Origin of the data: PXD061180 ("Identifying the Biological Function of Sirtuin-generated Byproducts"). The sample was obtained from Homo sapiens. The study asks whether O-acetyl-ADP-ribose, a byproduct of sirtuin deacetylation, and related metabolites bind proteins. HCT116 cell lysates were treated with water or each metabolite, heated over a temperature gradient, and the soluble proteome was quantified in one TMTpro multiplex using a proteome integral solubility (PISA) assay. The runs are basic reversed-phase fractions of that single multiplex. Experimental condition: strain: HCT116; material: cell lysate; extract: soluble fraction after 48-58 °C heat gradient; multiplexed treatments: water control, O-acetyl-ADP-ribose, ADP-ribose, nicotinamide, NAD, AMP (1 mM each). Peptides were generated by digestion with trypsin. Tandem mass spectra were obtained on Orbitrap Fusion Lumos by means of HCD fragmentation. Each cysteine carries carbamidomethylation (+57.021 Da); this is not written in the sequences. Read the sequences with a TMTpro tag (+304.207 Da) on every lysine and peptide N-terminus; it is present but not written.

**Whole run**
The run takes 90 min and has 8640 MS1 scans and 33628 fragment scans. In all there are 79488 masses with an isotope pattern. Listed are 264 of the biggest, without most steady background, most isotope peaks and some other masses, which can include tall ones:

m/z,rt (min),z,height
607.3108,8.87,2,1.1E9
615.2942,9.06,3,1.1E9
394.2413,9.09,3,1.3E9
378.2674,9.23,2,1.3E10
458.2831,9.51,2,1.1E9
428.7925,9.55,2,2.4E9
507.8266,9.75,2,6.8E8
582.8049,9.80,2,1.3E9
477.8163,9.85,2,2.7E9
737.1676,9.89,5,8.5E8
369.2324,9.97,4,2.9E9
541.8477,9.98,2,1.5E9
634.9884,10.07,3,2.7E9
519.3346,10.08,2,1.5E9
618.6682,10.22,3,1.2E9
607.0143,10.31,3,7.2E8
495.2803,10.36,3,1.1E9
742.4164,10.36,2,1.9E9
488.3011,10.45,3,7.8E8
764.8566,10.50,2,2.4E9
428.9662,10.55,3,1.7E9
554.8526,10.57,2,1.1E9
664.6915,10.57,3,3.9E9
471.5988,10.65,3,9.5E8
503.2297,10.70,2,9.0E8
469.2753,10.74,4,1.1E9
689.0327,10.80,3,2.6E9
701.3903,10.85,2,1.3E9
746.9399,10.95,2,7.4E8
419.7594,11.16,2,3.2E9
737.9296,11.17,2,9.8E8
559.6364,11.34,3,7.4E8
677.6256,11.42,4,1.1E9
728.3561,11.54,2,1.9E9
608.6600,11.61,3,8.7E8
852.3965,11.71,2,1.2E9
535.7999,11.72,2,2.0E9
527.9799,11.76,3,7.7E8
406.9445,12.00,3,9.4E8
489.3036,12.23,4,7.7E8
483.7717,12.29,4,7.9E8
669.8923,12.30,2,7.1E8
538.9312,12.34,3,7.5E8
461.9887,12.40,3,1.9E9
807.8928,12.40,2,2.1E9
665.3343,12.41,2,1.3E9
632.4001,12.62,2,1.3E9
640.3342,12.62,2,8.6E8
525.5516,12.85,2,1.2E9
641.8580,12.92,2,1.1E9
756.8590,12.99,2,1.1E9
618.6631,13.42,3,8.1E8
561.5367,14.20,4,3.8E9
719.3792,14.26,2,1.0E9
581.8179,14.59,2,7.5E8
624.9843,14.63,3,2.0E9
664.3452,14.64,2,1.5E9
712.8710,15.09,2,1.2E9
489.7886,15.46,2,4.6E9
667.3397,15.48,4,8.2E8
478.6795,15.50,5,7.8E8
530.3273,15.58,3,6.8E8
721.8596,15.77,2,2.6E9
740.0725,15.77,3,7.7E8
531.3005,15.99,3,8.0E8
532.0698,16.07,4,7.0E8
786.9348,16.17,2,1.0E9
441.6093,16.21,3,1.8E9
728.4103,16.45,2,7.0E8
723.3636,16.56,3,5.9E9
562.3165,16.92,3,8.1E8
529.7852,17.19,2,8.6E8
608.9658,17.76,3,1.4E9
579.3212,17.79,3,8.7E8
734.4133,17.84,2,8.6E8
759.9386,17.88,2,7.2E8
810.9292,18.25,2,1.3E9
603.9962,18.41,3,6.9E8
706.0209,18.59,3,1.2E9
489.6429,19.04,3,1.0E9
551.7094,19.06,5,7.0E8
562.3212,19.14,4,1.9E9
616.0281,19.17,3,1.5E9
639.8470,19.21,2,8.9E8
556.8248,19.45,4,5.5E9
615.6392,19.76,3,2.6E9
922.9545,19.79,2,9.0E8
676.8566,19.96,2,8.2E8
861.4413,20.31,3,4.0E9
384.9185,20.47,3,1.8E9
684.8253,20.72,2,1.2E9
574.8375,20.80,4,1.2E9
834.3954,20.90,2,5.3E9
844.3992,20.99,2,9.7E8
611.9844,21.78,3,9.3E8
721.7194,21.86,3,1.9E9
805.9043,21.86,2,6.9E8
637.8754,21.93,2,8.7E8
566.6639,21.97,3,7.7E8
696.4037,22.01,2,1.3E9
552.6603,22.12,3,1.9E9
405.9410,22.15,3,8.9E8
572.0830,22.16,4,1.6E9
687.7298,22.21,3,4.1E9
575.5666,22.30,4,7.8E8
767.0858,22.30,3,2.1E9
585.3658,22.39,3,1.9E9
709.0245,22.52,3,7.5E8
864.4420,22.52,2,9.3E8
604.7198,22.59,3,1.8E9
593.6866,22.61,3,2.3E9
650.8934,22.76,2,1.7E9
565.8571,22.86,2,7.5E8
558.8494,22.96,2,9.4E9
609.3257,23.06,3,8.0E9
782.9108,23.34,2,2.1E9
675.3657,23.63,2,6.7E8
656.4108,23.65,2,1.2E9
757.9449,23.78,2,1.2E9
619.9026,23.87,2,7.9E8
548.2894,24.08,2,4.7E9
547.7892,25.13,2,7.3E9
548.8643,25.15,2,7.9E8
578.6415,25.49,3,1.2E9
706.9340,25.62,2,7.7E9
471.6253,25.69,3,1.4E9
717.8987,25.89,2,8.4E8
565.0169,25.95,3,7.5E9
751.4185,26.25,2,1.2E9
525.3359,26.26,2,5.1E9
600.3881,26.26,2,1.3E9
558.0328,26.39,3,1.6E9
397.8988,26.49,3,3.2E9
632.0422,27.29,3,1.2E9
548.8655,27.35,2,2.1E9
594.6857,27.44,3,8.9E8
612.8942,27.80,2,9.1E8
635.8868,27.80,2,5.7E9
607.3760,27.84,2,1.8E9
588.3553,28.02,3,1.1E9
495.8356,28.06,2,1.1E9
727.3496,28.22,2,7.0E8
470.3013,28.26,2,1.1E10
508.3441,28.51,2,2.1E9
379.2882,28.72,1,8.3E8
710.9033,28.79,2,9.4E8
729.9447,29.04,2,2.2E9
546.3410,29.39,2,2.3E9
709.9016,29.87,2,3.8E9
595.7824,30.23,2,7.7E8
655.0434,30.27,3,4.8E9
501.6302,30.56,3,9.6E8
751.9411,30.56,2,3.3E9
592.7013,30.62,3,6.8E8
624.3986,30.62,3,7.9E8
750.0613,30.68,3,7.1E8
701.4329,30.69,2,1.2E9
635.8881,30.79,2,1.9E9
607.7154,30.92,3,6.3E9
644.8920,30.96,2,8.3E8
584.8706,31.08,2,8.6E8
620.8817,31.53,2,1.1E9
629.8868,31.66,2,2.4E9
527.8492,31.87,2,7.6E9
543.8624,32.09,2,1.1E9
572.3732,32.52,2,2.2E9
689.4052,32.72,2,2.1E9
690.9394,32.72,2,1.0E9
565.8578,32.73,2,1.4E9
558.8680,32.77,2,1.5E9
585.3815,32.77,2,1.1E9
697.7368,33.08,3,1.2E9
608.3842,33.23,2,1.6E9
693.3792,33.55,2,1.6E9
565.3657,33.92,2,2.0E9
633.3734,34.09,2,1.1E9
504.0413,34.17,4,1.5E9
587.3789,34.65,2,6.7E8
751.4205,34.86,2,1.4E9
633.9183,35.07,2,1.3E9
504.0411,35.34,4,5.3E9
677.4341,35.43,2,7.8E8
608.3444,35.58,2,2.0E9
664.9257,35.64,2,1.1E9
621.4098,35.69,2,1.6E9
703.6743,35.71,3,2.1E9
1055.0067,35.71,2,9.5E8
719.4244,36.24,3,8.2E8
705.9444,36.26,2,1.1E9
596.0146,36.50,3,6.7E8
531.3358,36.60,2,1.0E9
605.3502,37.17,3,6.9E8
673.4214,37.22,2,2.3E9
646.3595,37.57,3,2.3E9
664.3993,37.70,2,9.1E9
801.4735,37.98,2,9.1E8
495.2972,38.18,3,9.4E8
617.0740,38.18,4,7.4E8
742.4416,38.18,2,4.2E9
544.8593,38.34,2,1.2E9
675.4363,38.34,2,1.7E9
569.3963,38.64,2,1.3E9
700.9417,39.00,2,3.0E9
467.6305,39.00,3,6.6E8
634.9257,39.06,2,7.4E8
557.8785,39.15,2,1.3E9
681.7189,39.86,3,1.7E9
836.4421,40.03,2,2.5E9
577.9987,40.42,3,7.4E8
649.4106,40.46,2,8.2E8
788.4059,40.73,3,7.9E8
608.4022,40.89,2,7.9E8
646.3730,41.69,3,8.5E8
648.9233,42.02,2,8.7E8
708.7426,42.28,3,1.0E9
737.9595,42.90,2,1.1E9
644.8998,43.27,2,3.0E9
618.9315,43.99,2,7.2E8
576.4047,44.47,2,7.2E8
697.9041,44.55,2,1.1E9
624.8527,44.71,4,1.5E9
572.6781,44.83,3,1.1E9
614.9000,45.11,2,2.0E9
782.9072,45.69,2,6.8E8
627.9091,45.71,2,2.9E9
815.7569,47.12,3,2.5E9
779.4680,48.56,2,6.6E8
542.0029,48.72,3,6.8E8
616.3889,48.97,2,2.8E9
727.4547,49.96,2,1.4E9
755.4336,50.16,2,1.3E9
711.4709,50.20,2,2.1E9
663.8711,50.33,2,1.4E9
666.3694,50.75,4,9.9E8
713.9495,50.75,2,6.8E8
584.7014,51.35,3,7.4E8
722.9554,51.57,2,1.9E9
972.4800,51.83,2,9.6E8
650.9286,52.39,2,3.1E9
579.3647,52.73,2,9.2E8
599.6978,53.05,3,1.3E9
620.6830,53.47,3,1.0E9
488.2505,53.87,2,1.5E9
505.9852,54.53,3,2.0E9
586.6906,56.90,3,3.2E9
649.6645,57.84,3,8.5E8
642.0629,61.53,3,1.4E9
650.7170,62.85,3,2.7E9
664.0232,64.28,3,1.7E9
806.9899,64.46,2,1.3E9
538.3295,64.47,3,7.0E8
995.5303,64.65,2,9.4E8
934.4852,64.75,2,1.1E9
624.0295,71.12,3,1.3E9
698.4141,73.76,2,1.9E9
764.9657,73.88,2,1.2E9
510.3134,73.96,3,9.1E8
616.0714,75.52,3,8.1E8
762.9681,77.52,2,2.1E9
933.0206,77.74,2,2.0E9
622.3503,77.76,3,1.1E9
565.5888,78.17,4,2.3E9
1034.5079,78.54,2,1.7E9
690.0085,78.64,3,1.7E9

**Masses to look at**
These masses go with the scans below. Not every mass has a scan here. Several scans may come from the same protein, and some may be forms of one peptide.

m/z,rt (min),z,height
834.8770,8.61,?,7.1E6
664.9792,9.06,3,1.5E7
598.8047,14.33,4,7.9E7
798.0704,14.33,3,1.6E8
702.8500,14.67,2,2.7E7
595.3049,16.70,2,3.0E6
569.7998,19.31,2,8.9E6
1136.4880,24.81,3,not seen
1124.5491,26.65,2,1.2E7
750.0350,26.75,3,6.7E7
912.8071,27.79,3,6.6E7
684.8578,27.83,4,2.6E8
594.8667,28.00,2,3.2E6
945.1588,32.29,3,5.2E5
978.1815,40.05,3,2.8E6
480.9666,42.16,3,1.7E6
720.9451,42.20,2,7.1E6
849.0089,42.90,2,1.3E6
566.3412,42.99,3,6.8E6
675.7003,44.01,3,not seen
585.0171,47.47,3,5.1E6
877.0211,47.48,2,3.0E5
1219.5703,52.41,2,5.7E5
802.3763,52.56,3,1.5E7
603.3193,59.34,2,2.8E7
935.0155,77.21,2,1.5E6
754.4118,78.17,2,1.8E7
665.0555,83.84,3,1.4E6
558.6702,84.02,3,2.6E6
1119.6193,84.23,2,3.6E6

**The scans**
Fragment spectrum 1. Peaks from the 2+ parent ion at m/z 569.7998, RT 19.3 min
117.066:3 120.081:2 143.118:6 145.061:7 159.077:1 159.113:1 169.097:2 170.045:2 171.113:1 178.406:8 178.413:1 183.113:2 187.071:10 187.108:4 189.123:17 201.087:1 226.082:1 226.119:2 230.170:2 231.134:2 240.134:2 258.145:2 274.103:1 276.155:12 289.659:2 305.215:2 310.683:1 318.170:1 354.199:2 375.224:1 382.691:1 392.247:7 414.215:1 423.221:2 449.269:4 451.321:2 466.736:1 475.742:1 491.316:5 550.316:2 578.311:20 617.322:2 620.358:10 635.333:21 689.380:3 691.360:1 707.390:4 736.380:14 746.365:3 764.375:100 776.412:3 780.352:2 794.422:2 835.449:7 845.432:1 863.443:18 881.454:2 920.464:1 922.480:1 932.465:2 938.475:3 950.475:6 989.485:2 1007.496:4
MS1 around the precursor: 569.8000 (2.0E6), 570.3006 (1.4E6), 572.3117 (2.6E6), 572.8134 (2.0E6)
Call: SGEGEVSGL, firm, 99%
Labelled peaks: b5 (764.375), b4 (635.333), b3 (578.311), b6 (863.443), y2 (189.123), a5 (736.380), y3 (276.155), int GE (187.071), b1 (392.247), int SG (145.061), a6 (835.449), b7 (950.475), b2 (449.269), b8 (1007.496), int VS (187.108), b5-H2O (746.365), int SG-CO (117.066), b7-H2O (932.465), a3 (550.316), cleaved tag (305.215), int VS-H2O (169.097), b4-H2O (617.322), y3-H2O (258.145), b8-H2O (989.485), b6-H2O (845.432), a7 (922.480), int GE-CO (159.077), int VS-CO (159.113), y4 (375.224), y2-H2O (171.113)

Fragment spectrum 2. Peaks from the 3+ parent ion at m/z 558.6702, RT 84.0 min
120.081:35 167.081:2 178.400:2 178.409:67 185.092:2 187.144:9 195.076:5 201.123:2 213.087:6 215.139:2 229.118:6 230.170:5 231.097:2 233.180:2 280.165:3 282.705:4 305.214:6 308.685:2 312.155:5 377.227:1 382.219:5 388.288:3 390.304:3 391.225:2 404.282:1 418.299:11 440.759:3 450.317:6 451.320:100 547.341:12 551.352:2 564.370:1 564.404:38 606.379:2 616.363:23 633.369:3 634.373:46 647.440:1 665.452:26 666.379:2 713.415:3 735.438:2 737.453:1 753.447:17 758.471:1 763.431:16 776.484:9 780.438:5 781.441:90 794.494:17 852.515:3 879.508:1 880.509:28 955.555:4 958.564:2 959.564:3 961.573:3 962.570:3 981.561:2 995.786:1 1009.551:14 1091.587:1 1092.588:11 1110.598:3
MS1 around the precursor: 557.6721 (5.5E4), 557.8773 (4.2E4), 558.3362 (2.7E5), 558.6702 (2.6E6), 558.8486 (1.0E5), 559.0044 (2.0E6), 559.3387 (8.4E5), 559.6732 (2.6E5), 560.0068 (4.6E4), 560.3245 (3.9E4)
Call: IESFVETLK, firm, 99%
Labelled peaks: y1 (451.320), b4 (781.441), b3 (634.373), y2 (564.404), immonium F (120.081), b5 (880.509), y3 (665.452), b3-H2O (616.363), y4 (794.494), a4 (753.447), b4-H2O (763.431), b6 (1009.551), b2 (547.341), b7-H2O (1092.588), b1 (418.299), int TL-CO (187.144), y4-H2O (776.484), int ET-H2O (213.087), cleaved tag (305.214), int VE (229.118), y2 2+ (282.705), a5 (852.515), a1 (390.304), b7 (1110.598), int VE-CO (201.123), int ET (231.097), a3 (606.379), a6 (981.561), int TL (215.139), y3-H2O (647.440)

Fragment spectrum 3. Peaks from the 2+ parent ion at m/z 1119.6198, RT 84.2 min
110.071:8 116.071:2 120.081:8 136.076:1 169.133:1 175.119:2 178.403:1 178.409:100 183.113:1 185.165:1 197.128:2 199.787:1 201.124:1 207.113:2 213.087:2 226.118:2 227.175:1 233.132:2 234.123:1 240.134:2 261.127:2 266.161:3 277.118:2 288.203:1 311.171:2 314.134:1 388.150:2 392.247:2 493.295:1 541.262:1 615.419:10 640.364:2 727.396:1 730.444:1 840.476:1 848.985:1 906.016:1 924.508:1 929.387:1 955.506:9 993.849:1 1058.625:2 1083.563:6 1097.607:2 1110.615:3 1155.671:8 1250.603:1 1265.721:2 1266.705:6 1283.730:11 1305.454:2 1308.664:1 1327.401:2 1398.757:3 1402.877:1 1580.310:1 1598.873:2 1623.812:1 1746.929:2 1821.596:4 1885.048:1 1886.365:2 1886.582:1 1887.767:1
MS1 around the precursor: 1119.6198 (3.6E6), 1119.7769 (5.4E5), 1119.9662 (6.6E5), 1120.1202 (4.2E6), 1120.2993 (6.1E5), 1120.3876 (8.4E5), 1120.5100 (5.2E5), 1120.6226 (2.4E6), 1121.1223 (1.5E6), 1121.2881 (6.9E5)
Call: STFSLDQPGGTLDLTLIR, firm, 99%
Labelled peaks: y12 (1283.730), y5 (615.419), b6 (955.506), y11 (1155.671), immonium F (120.081), y12-NH3 (1266.705), b7 (1083.563), precursor-H2O 2+ (1110.615), y13 (1398.757), b3 (640.364), b1 (392.247), y15 (1598.873), y1 (175.119), y12-H2O (1265.721), y10 (1058.625), b5 (840.476), int PGGTLD (541.262), b13 (1623.812), b2 (493.295), y2 (288.203), y6 (730.444), b4 (727.396)

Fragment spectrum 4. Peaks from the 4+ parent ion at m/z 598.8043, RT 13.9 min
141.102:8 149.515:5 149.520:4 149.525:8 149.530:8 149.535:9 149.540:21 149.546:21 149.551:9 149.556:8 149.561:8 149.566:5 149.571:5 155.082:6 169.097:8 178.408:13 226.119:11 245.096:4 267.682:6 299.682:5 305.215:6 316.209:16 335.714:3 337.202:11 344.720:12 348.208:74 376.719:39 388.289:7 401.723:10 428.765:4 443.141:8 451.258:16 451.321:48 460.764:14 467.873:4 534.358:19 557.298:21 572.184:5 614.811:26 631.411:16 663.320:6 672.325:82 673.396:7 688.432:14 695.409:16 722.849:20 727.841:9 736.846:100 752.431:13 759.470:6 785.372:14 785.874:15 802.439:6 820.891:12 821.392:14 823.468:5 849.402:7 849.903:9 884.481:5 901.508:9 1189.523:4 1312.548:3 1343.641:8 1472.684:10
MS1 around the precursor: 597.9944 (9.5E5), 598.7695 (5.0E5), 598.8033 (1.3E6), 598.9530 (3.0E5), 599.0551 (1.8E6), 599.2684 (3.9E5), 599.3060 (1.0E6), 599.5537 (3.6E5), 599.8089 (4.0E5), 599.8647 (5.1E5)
Call: RPDEVPDDDEPAGPM(+15.99)K, firm, 99%
Labelled peaks: b10 2+ (736.846), b9 2+ (672.325), y3 2+ (348.208), y1 (451.321), y4 2+ (376.719), b8 2+ (614.811), b7 2+ (557.298), y2-CH4SO (534.358), y3 (695.409), y3-CH4SO 2+ (316.209), y3-CH4SO (631.411), b5 2+ (451.258), b11 2+ isotope (785.874), y4-CH4SO (688.432), b11 2+ (785.372), b12 2+ isotope (821.392), y6 2+ (460.764), y4 (752.431), b12 2+ (820.891), y4-CH4SO 2+ (344.720), b3 2+ (337.202), int PAG (226.119), b10 (1472.684), b4 2+ (401.723), b5 (901.508), b13 2+ isotope (849.903), b10-H2O 2+ (727.841), int PDDD (443.141), int PA (169.097), b9 (1343.641), int PA-CO (141.102), b3 (673.396), b13 2+ (849.402), y5-CH4SO (759.470), b4 (802.439), cleaved tag (305.215), b9-H2O 2+ (663.320), y2-CH4SO 2+ (267.682), int GP (155.082), b5-NH3 (884.481), y5 (823.468), int PDDDE (572.184), y2 2+ (299.682), int PM(+15.99) (245.096), y6-CH4SO 2+ (428.765)

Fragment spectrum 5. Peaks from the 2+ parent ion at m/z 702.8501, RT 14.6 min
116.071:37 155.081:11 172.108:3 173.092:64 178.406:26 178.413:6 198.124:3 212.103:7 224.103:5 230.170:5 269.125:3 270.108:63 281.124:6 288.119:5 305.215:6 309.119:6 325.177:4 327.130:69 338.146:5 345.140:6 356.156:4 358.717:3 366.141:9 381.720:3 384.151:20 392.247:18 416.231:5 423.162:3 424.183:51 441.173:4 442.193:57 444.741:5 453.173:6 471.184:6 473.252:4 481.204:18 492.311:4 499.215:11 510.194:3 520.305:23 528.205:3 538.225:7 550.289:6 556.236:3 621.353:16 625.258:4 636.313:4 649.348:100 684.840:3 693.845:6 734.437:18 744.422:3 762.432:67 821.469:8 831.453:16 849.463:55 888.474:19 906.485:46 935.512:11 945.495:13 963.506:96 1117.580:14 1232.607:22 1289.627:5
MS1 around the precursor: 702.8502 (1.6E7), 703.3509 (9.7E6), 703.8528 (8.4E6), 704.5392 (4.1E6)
Call: SQELSGGPGDGP, firm, 99%
Labelled peaks: b3 (649.348), b7 (963.506), y4-H2O (327.130), b4 (762.432), y2 (173.092), y3-H2O (270.108), y5 (442.193), b5 (849.463), y5-H2O (424.183), b6 (906.485), y1 (116.071), b2 (520.305), b10 (1232.607), b6-H2O (888.474), b1 (392.247), y6-H2O (481.204), a4 (734.437), a3 (621.353), b5-H2O (831.453), b9 (1117.580), b7-H2O (945.495), a7 (935.512), y2-H2O (155.081), y6 (499.215), a5 (821.469), int GGP (212.103), y7-H2O (538.225), y4 (345.140), precursor-H2O 2+ (693.845), cleaved tag (305.215), y3 (288.119), b11 (1289.627), a2 (492.311), y8-H2O (625.258), b4-H2O (744.422), int GGPG (269.125), y7 (556.236)

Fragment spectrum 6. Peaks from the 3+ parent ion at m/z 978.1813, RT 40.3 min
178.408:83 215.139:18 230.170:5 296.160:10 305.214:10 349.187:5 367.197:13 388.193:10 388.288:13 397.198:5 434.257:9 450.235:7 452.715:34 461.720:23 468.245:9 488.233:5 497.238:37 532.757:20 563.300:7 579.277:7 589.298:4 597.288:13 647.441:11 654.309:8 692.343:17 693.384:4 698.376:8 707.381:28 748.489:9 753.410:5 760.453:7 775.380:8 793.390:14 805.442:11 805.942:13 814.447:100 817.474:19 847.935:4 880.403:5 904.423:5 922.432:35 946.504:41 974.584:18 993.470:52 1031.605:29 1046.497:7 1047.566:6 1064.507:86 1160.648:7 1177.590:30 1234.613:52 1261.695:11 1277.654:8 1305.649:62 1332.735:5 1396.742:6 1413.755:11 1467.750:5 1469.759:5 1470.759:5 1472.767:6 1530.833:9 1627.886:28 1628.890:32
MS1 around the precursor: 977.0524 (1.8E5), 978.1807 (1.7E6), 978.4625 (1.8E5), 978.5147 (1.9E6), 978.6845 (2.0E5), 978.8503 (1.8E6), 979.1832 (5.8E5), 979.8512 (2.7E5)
Call: EEETEAAIGAPPTATEGPETKPV, firm, 99%
Labelled peaks: y13 2+ (814.447), b7 (1064.507), b10 (1305.649), b9 (1234.613), b6 (993.470), b5 (922.432), y13 isotope (1628.890), b8 (1177.590), y7 (1031.605), y13 (1627.886), y2 (215.139), y6 (974.584), b3 (692.343), b4 (793.390), int PPTATE (597.288), y13-H2O 2+ isotope (805.942), int APPT (367.197), y9 (1261.695), y3 (647.441), y13-H2O 2+ (805.442), int PPT (296.160), cleaved tag (305.214), int PPTAT (468.245), y4 (748.489), b1 (434.257), y12 (1530.833), a10 (1277.654), b4-H2O (775.380), b7-H2O (1046.497), int PETK (760.453), y8 (1160.648), b2 (563.300), b5-H2O (904.423), y10 (1332.735)

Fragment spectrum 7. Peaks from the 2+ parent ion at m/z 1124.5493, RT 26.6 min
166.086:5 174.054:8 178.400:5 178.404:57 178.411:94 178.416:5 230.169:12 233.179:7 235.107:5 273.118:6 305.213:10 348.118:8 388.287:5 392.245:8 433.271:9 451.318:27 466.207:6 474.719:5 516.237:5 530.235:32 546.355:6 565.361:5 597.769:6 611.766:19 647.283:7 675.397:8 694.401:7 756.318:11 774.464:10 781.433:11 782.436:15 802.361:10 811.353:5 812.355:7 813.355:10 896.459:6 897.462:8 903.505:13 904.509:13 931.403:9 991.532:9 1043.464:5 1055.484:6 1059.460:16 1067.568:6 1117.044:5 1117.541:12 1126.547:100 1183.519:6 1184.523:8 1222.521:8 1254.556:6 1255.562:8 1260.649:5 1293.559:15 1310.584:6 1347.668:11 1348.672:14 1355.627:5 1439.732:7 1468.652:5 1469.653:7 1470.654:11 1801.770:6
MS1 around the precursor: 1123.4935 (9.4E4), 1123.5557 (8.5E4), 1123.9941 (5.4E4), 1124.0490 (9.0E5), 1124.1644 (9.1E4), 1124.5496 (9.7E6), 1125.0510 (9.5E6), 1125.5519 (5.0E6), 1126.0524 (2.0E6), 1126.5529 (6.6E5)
Call: SGCSDLEEAVDSGADK, good, 90%
Labelled peaks: y1 (451.318), y5 (781.433), cleaved tag (305.213), b1 (392.245), y4 (694.401), y6 (896.459), b5 (811.353)

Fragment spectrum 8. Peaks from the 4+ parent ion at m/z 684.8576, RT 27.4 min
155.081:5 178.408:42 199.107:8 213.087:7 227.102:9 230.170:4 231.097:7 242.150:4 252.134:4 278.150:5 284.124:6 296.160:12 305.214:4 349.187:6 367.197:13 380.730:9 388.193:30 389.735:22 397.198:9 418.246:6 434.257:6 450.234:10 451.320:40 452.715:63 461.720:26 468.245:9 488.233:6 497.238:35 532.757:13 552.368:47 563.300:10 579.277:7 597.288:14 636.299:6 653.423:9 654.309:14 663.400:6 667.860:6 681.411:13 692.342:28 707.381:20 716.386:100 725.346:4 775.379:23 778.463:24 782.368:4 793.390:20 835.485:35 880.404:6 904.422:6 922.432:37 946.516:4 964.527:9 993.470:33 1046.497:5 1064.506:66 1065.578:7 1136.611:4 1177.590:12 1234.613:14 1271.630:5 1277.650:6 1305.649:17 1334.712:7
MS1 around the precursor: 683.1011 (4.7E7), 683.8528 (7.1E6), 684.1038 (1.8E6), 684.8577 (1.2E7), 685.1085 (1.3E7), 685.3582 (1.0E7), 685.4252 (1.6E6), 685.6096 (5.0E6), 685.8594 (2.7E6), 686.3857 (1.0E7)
Compared with scan 6, this peptide measures about 196.12 Da lighter. Shared peaks include that scan's b3, b4, b5, b6, b7, b8, b9 and b10. Moved by the same mass: scan 6's y3 to 451.320 (y1 here), y4 to 552.368 (y2 here), y6 to 778.463 (y4 here), y7 to 835.485 (y5 here), y8 to 964.527 (y6 here).
Call: EEETEAAIGAPPTATEGPETK, firm, 99%
Labelled peaks: y11 2+ (716.386), b7 (1064.506), y2 (552.368), y1 (451.320), b5 (922.432), y5 (835.485), b6 (993.470), b3 (692.342), y4 (778.463), b4-H2O (775.379), y4 2+ (389.735), b4 (793.390), y11-H2O 2+ (707.381), b10 (1305.649), b9 (1234.613), int PPTATE (597.288), int APPT (367.197), y3 (681.411), int PPT (296.160), b8 (1177.590), b2 (563.300), int PPTAT (468.245), y6 (964.527), int PE (227.102), y4-H2O 2+ (380.730), int PT (199.107), int ET-H2O (213.087), y7 (1065.578), y10 (1334.712), int ET (231.097), b1 (434.257), b5-H2O (904.422), y10 2+ (667.860), a10 (1277.650), int EGP (284.124), y3-H2O (663.400), y5 2+ (418.246), int GP (155.081), int PPT-H2O (278.150), b7-H2O (1046.497), y8 (1136.611), int AIG (242.150), y6-H2O (946.516), cleaved tag (305.214)

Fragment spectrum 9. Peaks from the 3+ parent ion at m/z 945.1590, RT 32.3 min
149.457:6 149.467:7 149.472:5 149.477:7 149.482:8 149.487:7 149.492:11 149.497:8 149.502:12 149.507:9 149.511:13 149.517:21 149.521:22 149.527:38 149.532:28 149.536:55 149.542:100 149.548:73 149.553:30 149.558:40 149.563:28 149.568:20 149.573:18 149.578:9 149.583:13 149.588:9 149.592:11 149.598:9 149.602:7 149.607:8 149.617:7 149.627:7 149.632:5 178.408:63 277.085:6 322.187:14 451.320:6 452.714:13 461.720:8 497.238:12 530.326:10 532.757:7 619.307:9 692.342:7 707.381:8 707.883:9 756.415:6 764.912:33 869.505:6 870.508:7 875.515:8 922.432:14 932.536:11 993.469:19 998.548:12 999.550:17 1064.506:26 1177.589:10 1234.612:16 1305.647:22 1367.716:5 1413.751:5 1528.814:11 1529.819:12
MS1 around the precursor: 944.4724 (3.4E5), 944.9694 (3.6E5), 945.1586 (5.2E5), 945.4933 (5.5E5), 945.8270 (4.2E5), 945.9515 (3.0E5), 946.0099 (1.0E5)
Against scan 8, the neutral mass is about 97.05 Da heavier. The peaks in common include scan 8's b3, b5, b6, b7, b8, b9 and b10. Moved by the same mass, divided by the ion's charge: scan 8's y4 to 875.515 (y5 here), y5 to 932.536 (y6 here), y11 2+ to 764.912 (y12 2+ here).
Call: EEETEAAIGAPPTATEGPETKP, good, 90%
Labelled peaks: y12 2+ (764.912), b7 (1064.506), b10 (1305.647), b6 (993.469), b9 (1234.612), b5 (922.432), y12 isotope (1529.819), y6 (932.536), y12 (1528.814), b8 (1177.589), y11-H2O 2+ isotope (707.883), y11-H2O 2+ (707.381), y5 (875.515), b3 (692.342), y11-H2O (1413.751)

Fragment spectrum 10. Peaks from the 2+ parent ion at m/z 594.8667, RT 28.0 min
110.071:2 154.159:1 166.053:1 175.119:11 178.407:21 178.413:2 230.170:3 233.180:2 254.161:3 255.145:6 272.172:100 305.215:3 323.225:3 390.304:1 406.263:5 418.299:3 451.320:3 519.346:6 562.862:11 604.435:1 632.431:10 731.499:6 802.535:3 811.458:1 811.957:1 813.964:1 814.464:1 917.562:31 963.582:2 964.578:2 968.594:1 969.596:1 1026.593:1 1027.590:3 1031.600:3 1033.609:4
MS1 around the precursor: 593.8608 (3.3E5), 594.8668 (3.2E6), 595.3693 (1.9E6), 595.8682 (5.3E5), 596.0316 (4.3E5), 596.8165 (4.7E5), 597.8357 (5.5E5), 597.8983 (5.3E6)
Call: TLLVADPR, good, 95%
Labelled peaks: y2 (272.172), b6 (917.562), y1 (175.119), b3 (632.431), b2 (519.346), b4 (731.499), y2-NH3 (255.145), b1 (406.263), b5 (802.535), cleaved tag (305.215), y2-H2O (254.161), a3 (604.435)

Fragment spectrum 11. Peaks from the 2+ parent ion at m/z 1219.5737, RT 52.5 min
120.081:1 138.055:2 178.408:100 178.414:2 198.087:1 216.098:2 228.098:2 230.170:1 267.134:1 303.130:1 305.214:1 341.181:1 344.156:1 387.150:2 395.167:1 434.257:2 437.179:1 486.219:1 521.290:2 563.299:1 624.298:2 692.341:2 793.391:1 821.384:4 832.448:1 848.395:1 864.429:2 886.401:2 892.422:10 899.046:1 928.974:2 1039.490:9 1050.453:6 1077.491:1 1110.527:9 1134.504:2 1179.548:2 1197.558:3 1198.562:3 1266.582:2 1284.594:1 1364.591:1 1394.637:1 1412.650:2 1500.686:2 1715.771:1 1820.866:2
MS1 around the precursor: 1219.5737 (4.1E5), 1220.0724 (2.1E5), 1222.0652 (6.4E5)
Call: none found

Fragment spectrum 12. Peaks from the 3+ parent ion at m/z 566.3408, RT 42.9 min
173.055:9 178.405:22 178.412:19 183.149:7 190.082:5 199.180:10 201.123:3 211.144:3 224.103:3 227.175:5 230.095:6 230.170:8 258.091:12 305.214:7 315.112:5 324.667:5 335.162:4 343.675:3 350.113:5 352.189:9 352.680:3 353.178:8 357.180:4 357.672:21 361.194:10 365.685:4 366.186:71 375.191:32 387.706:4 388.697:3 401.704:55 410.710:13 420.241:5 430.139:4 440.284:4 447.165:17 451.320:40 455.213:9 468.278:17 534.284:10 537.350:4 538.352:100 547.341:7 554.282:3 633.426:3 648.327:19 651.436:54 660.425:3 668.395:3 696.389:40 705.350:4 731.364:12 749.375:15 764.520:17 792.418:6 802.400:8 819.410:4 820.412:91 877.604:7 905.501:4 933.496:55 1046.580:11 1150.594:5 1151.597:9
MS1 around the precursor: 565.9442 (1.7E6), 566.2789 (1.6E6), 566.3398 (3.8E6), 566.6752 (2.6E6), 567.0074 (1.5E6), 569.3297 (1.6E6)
Call: DNNTALLLSK, firm, 99%
Labelled peaks: y2 (538.352), b5 (820.412), b6 (933.496), y3 (651.436), y1 (451.320), b3 (648.327), y4 (764.520), b4 (749.375), b4-H2O (731.364), b7 (1046.580), b2 (534.284), int LL-CO (199.180), b5-H2O (802.400), cleaved tag (305.214), y5 (877.604), a5 (792.418), int LL (227.175), b1 (420.241), a6 (905.501), y3-H2O (633.426), int LS (201.123)

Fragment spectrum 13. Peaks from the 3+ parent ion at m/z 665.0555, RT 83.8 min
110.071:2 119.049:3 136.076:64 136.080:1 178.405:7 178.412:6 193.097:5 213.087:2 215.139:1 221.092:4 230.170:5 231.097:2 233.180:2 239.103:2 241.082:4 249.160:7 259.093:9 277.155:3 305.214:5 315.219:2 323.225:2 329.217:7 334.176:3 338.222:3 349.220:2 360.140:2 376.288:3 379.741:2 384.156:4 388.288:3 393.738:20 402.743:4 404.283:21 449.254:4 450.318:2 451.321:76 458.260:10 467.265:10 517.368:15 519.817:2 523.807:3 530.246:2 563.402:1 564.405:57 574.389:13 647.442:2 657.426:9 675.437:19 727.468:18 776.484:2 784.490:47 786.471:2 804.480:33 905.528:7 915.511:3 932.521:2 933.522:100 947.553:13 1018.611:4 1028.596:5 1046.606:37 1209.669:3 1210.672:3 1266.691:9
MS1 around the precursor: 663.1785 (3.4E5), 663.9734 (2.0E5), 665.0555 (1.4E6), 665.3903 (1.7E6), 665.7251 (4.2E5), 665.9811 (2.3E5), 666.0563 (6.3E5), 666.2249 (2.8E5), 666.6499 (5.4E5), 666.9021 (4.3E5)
Call: VLGTEELYGYLK, firm, 99%
Labelled peaks: b6 (933.522), y1 (451.321), immonium Y (136.076), y2 (564.405), y4 (784.490), b7 (1046.606), b5 (804.480), b1 (404.283), b4 (675.437), y3 (727.468), b2 (517.368), y5 (947.553), b3 (574.389), b4-H2O (657.426), b9 (1266.691), int EE (259.093), int LY-CO (249.160), a6 (905.528), cleaved tag (305.214), int YG-CO (193.097), b7-H2O (1028.596), int YG (221.092), a7 (1018.611), int YGY (384.156), int EE-H2O (241.082), b6-H2O (915.511), a1 (376.288), int LYG (334.176), int LY (277.155), b8 isotope (1210.672), b8 (1209.669), a5 (776.484), int TEE (360.140), int TE (231.097), b5-H2O (786.471), a4 (647.442), int TE-H2O (213.087)

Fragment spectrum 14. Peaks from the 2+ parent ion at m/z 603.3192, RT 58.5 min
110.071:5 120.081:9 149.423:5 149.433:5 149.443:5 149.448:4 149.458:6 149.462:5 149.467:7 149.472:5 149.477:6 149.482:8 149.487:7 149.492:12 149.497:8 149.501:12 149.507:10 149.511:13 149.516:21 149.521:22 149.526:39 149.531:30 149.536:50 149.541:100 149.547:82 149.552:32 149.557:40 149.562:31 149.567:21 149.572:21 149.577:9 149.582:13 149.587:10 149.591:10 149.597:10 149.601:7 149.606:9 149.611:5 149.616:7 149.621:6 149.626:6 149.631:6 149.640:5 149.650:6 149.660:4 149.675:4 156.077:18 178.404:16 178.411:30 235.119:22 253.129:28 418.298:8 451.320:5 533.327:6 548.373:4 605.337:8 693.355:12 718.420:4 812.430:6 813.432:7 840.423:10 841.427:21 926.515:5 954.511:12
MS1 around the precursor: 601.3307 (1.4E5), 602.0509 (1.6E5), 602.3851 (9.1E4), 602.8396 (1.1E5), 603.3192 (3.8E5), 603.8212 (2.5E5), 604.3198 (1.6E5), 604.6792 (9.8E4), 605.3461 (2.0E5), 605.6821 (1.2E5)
Call: IDCFLPH, fair, 75%
Labelled peaks: y2 (253.129), y2-H2O (235.119), y1 (156.077), b3 (693.355), b4 (840.423), immonium F (120.081), b1 (418.298), a4 (812.430), b2 (533.327), immonium H (110.071)

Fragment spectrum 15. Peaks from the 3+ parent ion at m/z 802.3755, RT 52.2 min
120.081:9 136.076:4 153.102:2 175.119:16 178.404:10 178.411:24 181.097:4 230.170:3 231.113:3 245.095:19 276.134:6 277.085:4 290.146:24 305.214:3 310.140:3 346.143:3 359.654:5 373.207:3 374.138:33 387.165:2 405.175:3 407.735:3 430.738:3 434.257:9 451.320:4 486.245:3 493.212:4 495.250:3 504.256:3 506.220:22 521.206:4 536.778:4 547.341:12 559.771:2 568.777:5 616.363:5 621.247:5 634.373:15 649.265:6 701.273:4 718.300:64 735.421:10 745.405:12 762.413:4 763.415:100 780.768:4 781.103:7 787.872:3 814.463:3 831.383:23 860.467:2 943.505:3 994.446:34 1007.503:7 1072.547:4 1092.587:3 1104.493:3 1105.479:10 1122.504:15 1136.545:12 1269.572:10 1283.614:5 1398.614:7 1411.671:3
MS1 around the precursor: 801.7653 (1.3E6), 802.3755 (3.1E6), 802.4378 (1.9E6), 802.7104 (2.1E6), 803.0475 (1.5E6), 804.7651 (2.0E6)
Call: ELSEPM(+15.99)EFQYLPDTDDR, firm, 99%
Labelled peaks: b4 (763.415), y6 (718.300), y8 (994.446), int EPM(+15.99) (374.138), y2 (290.146), y7 (831.383), y4 (506.220), int PM(+15.99) (245.095), y1 (175.119), b3 (634.373), y9 (1122.504), b2 (547.341), b7 (1136.545), b4-H2O (745.405), y10 (1269.572), y9-NH3 (1105.479), a4 (735.421), b1 (434.257), immonium F (120.081), b6 (1007.503), y11 (1398.614), int PM(+15.99)EFQ (649.265), int FQ (276.134), b3-H2O (616.363), y6 2+ (359.654), y5 (621.247), b8 (1283.614), b7-CH4SO (1072.547), int PM(+15.99)EF (521.206), immonium Y (136.076), y6-NH3 (701.273), int M(+15.99)E (277.085), b6-CH4SO (943.505), y9-H2O (1104.493), y3 (405.175), cleaved tag (305.214), b9 (1411.671), y3-H2O (387.165), b5 (860.467)

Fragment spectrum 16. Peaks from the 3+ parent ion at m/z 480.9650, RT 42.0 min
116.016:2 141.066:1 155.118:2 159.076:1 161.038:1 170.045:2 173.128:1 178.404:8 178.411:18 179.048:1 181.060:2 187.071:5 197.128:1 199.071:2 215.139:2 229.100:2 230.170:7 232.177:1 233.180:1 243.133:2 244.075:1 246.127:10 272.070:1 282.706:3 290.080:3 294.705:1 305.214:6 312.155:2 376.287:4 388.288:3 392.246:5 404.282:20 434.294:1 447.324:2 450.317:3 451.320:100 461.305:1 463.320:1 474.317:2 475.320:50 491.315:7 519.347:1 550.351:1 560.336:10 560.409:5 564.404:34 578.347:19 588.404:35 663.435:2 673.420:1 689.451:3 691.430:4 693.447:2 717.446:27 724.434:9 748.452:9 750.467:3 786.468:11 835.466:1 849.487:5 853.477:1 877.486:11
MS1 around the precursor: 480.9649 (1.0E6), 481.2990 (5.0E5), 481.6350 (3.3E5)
Call: VALECIK, firm, 99%
Labelled peaks: y1 (451.320), b2 (475.320), b3 (588.404), y2 (564.404), b4 (717.446), b1 (404.282), y3 (724.434), cleaved tag (305.214), a3 (560.409), a1 (376.287), a4 (689.451), int EC (290.080), y2 2+ (282.706), a2 (447.324), int LE (243.133), int LE-CO (215.139), int EC-H2O (272.070), y1-NH3 (434.294), y4 (853.477), y4-H2O (835.466)

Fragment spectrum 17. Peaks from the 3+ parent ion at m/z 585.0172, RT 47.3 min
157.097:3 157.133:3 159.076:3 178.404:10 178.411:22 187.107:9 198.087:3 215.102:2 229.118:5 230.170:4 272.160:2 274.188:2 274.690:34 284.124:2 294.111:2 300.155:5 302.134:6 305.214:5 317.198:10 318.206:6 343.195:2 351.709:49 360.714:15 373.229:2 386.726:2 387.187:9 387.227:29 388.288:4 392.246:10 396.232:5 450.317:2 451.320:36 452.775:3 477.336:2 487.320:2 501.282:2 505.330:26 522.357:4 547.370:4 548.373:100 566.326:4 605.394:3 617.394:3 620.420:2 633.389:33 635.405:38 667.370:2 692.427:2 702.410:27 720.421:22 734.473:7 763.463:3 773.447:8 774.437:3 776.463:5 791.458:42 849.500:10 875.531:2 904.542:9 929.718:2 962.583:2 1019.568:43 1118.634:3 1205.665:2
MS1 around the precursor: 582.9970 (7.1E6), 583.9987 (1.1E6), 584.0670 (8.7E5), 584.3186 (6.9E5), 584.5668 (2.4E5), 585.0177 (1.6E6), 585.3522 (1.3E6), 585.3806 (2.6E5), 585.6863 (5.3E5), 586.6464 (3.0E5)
Call: SLQSALDVSPK, firm, 99%
Labelled peaks: y2 (548.373), b7 (1019.568), b5 (791.458), y3 (635.405), y1 (451.320), y2 2+ (274.690), b3 (633.389), b4-H2O (702.410), b2 (505.330), b4 (720.421), b1 (392.246), y5 (849.500), b6 (904.542), int VS (187.107), int SALD (387.187), b5-H2O (773.447), y4 (734.473), int DVS (302.134), y3 2+ (318.206), int ALD (300.155), cleaved tag (305.214), int LD (229.118), a5 (763.463), y3-H2O (617.394), b8 (1118.634), b5-NH3 (774.437), a3 (605.394), int SA (159.076), int DV (215.102), b9 (1205.665), y6 (962.583), a4 (692.427), int SAL (272.160), a2 (477.336), b2-H2O (487.320), int DVS-H2O (284.124)

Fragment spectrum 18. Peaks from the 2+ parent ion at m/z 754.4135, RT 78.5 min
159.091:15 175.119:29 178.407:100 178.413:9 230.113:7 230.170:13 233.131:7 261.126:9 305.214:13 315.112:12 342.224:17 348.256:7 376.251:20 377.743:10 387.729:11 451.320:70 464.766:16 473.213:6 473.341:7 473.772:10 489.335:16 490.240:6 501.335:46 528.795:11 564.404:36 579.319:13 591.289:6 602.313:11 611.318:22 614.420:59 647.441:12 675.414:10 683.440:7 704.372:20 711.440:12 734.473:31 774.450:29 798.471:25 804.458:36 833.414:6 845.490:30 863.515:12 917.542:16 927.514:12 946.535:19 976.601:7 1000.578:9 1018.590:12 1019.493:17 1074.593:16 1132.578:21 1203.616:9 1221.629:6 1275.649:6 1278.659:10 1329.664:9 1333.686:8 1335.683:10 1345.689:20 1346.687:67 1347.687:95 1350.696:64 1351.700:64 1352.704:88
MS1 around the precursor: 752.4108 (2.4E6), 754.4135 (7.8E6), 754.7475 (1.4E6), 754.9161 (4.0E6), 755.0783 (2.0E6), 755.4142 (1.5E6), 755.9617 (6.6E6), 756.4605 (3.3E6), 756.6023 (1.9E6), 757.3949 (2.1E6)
Call: ALWEITWER, firm, 99%
Labelled peaks: b4 (804.458), y1 (175.119), y8 (1132.578), y5 (704.372), b1 (376.251), y7 (1019.493), b5 (917.542), b2 (489.335), immonium W (159.091), cleaved tag (305.214), b6 (1018.590), b3 (675.414), b6-H2O (1000.578), a1 (348.256), y6 (833.414), y4 (591.289), y3-NH3 (473.213), y3 (490.240)

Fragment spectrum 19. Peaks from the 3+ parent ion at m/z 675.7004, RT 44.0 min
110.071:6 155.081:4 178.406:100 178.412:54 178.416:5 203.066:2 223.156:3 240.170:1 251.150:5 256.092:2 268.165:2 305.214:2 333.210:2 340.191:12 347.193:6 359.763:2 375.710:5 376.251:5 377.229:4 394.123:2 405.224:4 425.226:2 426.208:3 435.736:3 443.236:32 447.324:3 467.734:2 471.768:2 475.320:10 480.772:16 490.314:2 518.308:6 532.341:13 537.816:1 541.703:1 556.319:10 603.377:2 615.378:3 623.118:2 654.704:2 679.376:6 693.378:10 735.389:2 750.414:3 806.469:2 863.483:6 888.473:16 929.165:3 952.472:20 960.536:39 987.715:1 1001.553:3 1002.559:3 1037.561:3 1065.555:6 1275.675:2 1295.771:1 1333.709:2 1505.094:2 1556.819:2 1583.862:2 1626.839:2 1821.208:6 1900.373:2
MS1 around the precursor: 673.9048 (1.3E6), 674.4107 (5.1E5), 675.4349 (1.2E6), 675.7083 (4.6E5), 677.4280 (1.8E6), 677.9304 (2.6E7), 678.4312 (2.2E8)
Call: AVGM(+15.99)ASDIPGLHLPGGGR, firm, 99%
Labelled peaks: y10 (960.536), y5 (443.236), b7 (952.472), y10 2+ (480.772), b16-H2O 2+ (888.473), b3 (532.341), b2 (475.320), y7 (693.378), y6 (556.319), b8 (1065.555), int PGLHL (518.308), y9 (863.483), y7 2+ (347.193), immonium H (110.071), b4 (679.376), b1 (376.251), int LH (251.150), int PG (155.081), int PGLH (405.224), a2 (447.324), b8-CH4SO isotope (1002.559), b8-CH4SO (1001.553), y5-NH3 (426.208), int LH-CO (223.156), b5 (750.414), a8 (1037.561), b4-CH4SO (615.378), y8 (806.469), int IPG (268.165), cleaved tag (305.214), int SD (203.066), y13 (1275.675), b12 2+ (735.389)

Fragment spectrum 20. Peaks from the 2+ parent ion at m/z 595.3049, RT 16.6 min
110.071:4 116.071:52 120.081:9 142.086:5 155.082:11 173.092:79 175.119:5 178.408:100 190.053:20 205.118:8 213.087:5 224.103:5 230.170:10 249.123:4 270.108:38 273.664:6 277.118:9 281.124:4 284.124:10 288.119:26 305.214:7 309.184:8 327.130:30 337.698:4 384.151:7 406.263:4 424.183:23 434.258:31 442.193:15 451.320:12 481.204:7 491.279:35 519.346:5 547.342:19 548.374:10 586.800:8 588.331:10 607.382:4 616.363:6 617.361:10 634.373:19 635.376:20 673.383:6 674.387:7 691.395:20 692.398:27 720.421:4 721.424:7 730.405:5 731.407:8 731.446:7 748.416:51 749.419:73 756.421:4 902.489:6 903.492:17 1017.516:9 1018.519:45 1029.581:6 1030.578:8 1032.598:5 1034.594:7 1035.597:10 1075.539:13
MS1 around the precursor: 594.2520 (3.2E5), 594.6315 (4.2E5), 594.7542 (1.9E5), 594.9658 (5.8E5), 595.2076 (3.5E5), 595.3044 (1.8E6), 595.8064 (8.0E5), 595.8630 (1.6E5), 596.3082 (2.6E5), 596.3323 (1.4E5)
Relative to scan 5, the neutral mass is about 215.09 Da lighter. Recurring here: scan 5's y1, y2, y3 and y5. Shifted by that mass: scan 5's b3 to 434.258 (b1 here), b4 to 547.342 (b2 here), b5 to 634.373 (b3 here), b6 to 691.395 (b4 here), b7 to 748.416 (b5 here).
Call: ELSGGPGDGP, firm, 99%
Labelled peaks: y2 (173.092), y1 (116.071), b5 (748.416), y3-H2O (270.108), b1 (434.258), y4-H2O (327.130), y3 (288.119), y5-H2O (424.183), b4 (691.395), b2 (547.342), b3 (634.373), y5 (442.193), y2-H2O (155.082), b8 (1017.516), cleaved tag (305.214), y6-H2O (481.204), b3-H2O (616.363), b4-H2O (673.383), b7 (902.489), a2 (519.346), b5-H2O (730.405), a1 (406.263), a5 (720.421)

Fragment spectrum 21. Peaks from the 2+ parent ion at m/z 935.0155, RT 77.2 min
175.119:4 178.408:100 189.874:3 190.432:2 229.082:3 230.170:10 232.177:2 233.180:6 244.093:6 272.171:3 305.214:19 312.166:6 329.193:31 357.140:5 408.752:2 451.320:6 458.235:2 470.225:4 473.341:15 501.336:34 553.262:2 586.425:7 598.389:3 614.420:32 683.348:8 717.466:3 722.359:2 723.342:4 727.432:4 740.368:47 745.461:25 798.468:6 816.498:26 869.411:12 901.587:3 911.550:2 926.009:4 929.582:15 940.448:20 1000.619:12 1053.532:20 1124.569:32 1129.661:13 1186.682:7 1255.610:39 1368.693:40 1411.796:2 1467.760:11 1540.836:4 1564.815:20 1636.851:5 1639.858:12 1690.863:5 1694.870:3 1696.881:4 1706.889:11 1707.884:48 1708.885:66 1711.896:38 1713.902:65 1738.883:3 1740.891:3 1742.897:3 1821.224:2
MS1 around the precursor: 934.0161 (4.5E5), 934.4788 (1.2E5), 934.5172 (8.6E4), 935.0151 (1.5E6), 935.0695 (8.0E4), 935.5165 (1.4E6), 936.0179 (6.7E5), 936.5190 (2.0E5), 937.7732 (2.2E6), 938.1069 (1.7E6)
Call: PVLMALAEGPGAEGPR, firm, 99%
Labelled peaks: y8 (740.368), y14 (1368.693), y13 (1255.610), b2 (501.336), y12 (1124.569), b3 (614.420), y3 (329.193), b5 (816.498), b4 (745.461), y11 (1053.532), y10 (940.448), cleaved tag (305.214), a2 (473.341), b6 (929.582), b8 (1129.661), y9 (869.411), b7 (1000.619), y15 (1467.760), y7 (683.348), a3 (586.425), b9 (1186.682), y3-NH3 (312.166), precursor-H2O 2+ (926.009), y1 (175.119), y8-NH3 (723.342), b13 (1540.836), a4 (717.466), y2 (272.171), a6 (901.587), y4 (458.235), b12 (1411.796), y8-H2O (722.359)

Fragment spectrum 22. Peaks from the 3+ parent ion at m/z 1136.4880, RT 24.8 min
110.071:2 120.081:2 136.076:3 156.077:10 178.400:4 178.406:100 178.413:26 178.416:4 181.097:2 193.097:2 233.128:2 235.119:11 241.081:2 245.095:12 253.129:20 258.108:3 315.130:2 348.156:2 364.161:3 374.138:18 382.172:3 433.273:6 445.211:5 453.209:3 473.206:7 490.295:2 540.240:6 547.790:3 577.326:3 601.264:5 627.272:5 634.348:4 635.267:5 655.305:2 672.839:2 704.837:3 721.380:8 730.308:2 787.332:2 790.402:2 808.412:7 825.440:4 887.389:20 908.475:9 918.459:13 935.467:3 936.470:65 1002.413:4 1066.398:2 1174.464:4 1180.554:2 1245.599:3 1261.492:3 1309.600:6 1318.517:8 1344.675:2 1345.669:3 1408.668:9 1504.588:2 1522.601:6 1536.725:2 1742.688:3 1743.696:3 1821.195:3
Call: QGSGSSQPM(+15.99)EVQEGYGFGSGDDPYSSAEPH, good, 95%
Labelled peaks: b7 (936.470), y8 (887.389), y2 (253.129), int PM(+15.99)E (374.138), b7-H2O (918.459), int PM(+15.99) (245.095), y2-H2O (235.119), y1 (156.077), b11 (1408.668), a7 (908.475), y13 (1318.517), b5 (721.380), int PM(+15.99)EV (473.206), b6 (808.412), y15 (1522.601), b1 (433.273), b10 (1309.600), y5 (540.240), y6 (627.272), int PYSSAE (635.267), int PM(+15.99)EVQ (601.264), y9 (1002.413), y11 (1174.464), b4 (634.348), y17 isotope (1743.696), b10-CH4SO (1245.599), b3 (577.326), y3-H2O (364.161), y3 (382.172), y17 (1742.688), int QE (258.108), immonium Y (136.076), b11-CH4SO isotope (1345.669), y4 (453.209), y12 (1261.492), b11-CH4SO (1344.675), immonium H (110.071), b12 (1536.725), b9 (1180.554), b6-H2O (790.402), int PM(+15.99)EVQE (730.308), int QEG (315.130), immonium F (120.081), b2 (490.295), y15-H2O (1504.588), int PYS (348.156)

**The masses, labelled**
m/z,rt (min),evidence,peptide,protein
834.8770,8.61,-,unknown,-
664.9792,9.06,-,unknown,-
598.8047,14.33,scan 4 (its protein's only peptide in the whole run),RPDEVPDDDEPAGPM(+15.99)K,NPTN (rests on one peptide)
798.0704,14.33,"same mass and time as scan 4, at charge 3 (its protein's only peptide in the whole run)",RPDEVPDDDEPAGPM(+15.99)K,NPTN (rests on one peptide)
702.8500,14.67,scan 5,SQELSGGPGDGP,TRIM28
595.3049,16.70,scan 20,ELSGGPGDGP,TRIM28
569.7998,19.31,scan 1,SGEGEVSGL,TRIM28
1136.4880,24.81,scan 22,QGSGSSQPM(+15.99)EVQEGYGFGSGDDPYSSAEPH,TRIM28
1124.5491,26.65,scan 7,SGCSDLEEAVDSGADK,GBF1
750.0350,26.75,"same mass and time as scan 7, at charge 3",SGCSDLEEAVDSGADK,GBF1
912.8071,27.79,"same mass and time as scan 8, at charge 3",EEETEAAIGAPPTATEGPETK,TRIM28
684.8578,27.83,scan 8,EEETEAAIGAPPTATEGPETK,TRIM28
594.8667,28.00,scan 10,TLLVADPR,RPS16
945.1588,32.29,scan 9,EEETEAAIGAPPTATEGPETKP,TRIM28
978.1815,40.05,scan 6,EEETEAAIGAPPTATEGPETKPV,TRIM28
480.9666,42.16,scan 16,VALECIK,GBF1
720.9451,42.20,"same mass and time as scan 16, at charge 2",VALECIK,GBF1
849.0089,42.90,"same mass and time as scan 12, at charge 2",DNNTALLLSK,TRIM28
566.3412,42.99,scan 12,DNNTALLLSK,TRIM28
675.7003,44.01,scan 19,AVGM(+15.99)ASDIPGLHLPGGGR,GBF1
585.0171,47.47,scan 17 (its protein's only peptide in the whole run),SLQSALDVSPK,VRK3 (rests on one peptide)
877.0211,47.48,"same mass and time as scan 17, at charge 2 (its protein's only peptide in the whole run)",SLQSALDVSPK,VRK3 (rests on one peptide)
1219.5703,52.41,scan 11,unknown,-
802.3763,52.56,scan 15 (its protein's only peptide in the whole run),ELSEPM(+15.99)EFQYLPDTDDR,RELA (rests on one peptide)
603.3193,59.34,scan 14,IDCFLPH (uncertain),"GBF1, if the peptide is right"
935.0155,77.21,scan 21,PVLMALAEGPGAEGPR,TRIM28
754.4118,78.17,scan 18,ALWEITWER,GBF1
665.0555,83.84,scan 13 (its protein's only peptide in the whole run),VLGTEELYGYLK,CSNK2A2 (rests on one peptide)
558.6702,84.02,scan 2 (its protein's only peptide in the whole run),IESFVETLK,EIF2B2 (rests on one peptide)
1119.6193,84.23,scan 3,STFSLDQPGGTLDLTLIR,TRIM28

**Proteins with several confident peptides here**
- Scans 1, 3, 5, 6, 8, 9, 12, 20, 21 and 22: 10 peptides of Transcription intermediary factor 1-beta (TRIM28, Q13263). These scans cover residues 356-365, 435-464, 473-481, 555-591, 727-744 and 824-835 of its 835 residues.
- Scans 7, 16, 18 and 19: 4 peptides of Golgi-specific brefeldin A-resistance guanine nucleotide exchange factor 1 (GBF1, Q92538). These scans cover residues 635-652, 660-675, 1107-1113 and 1697-1705 of its 1860 residues. Scan 14 may belong here too.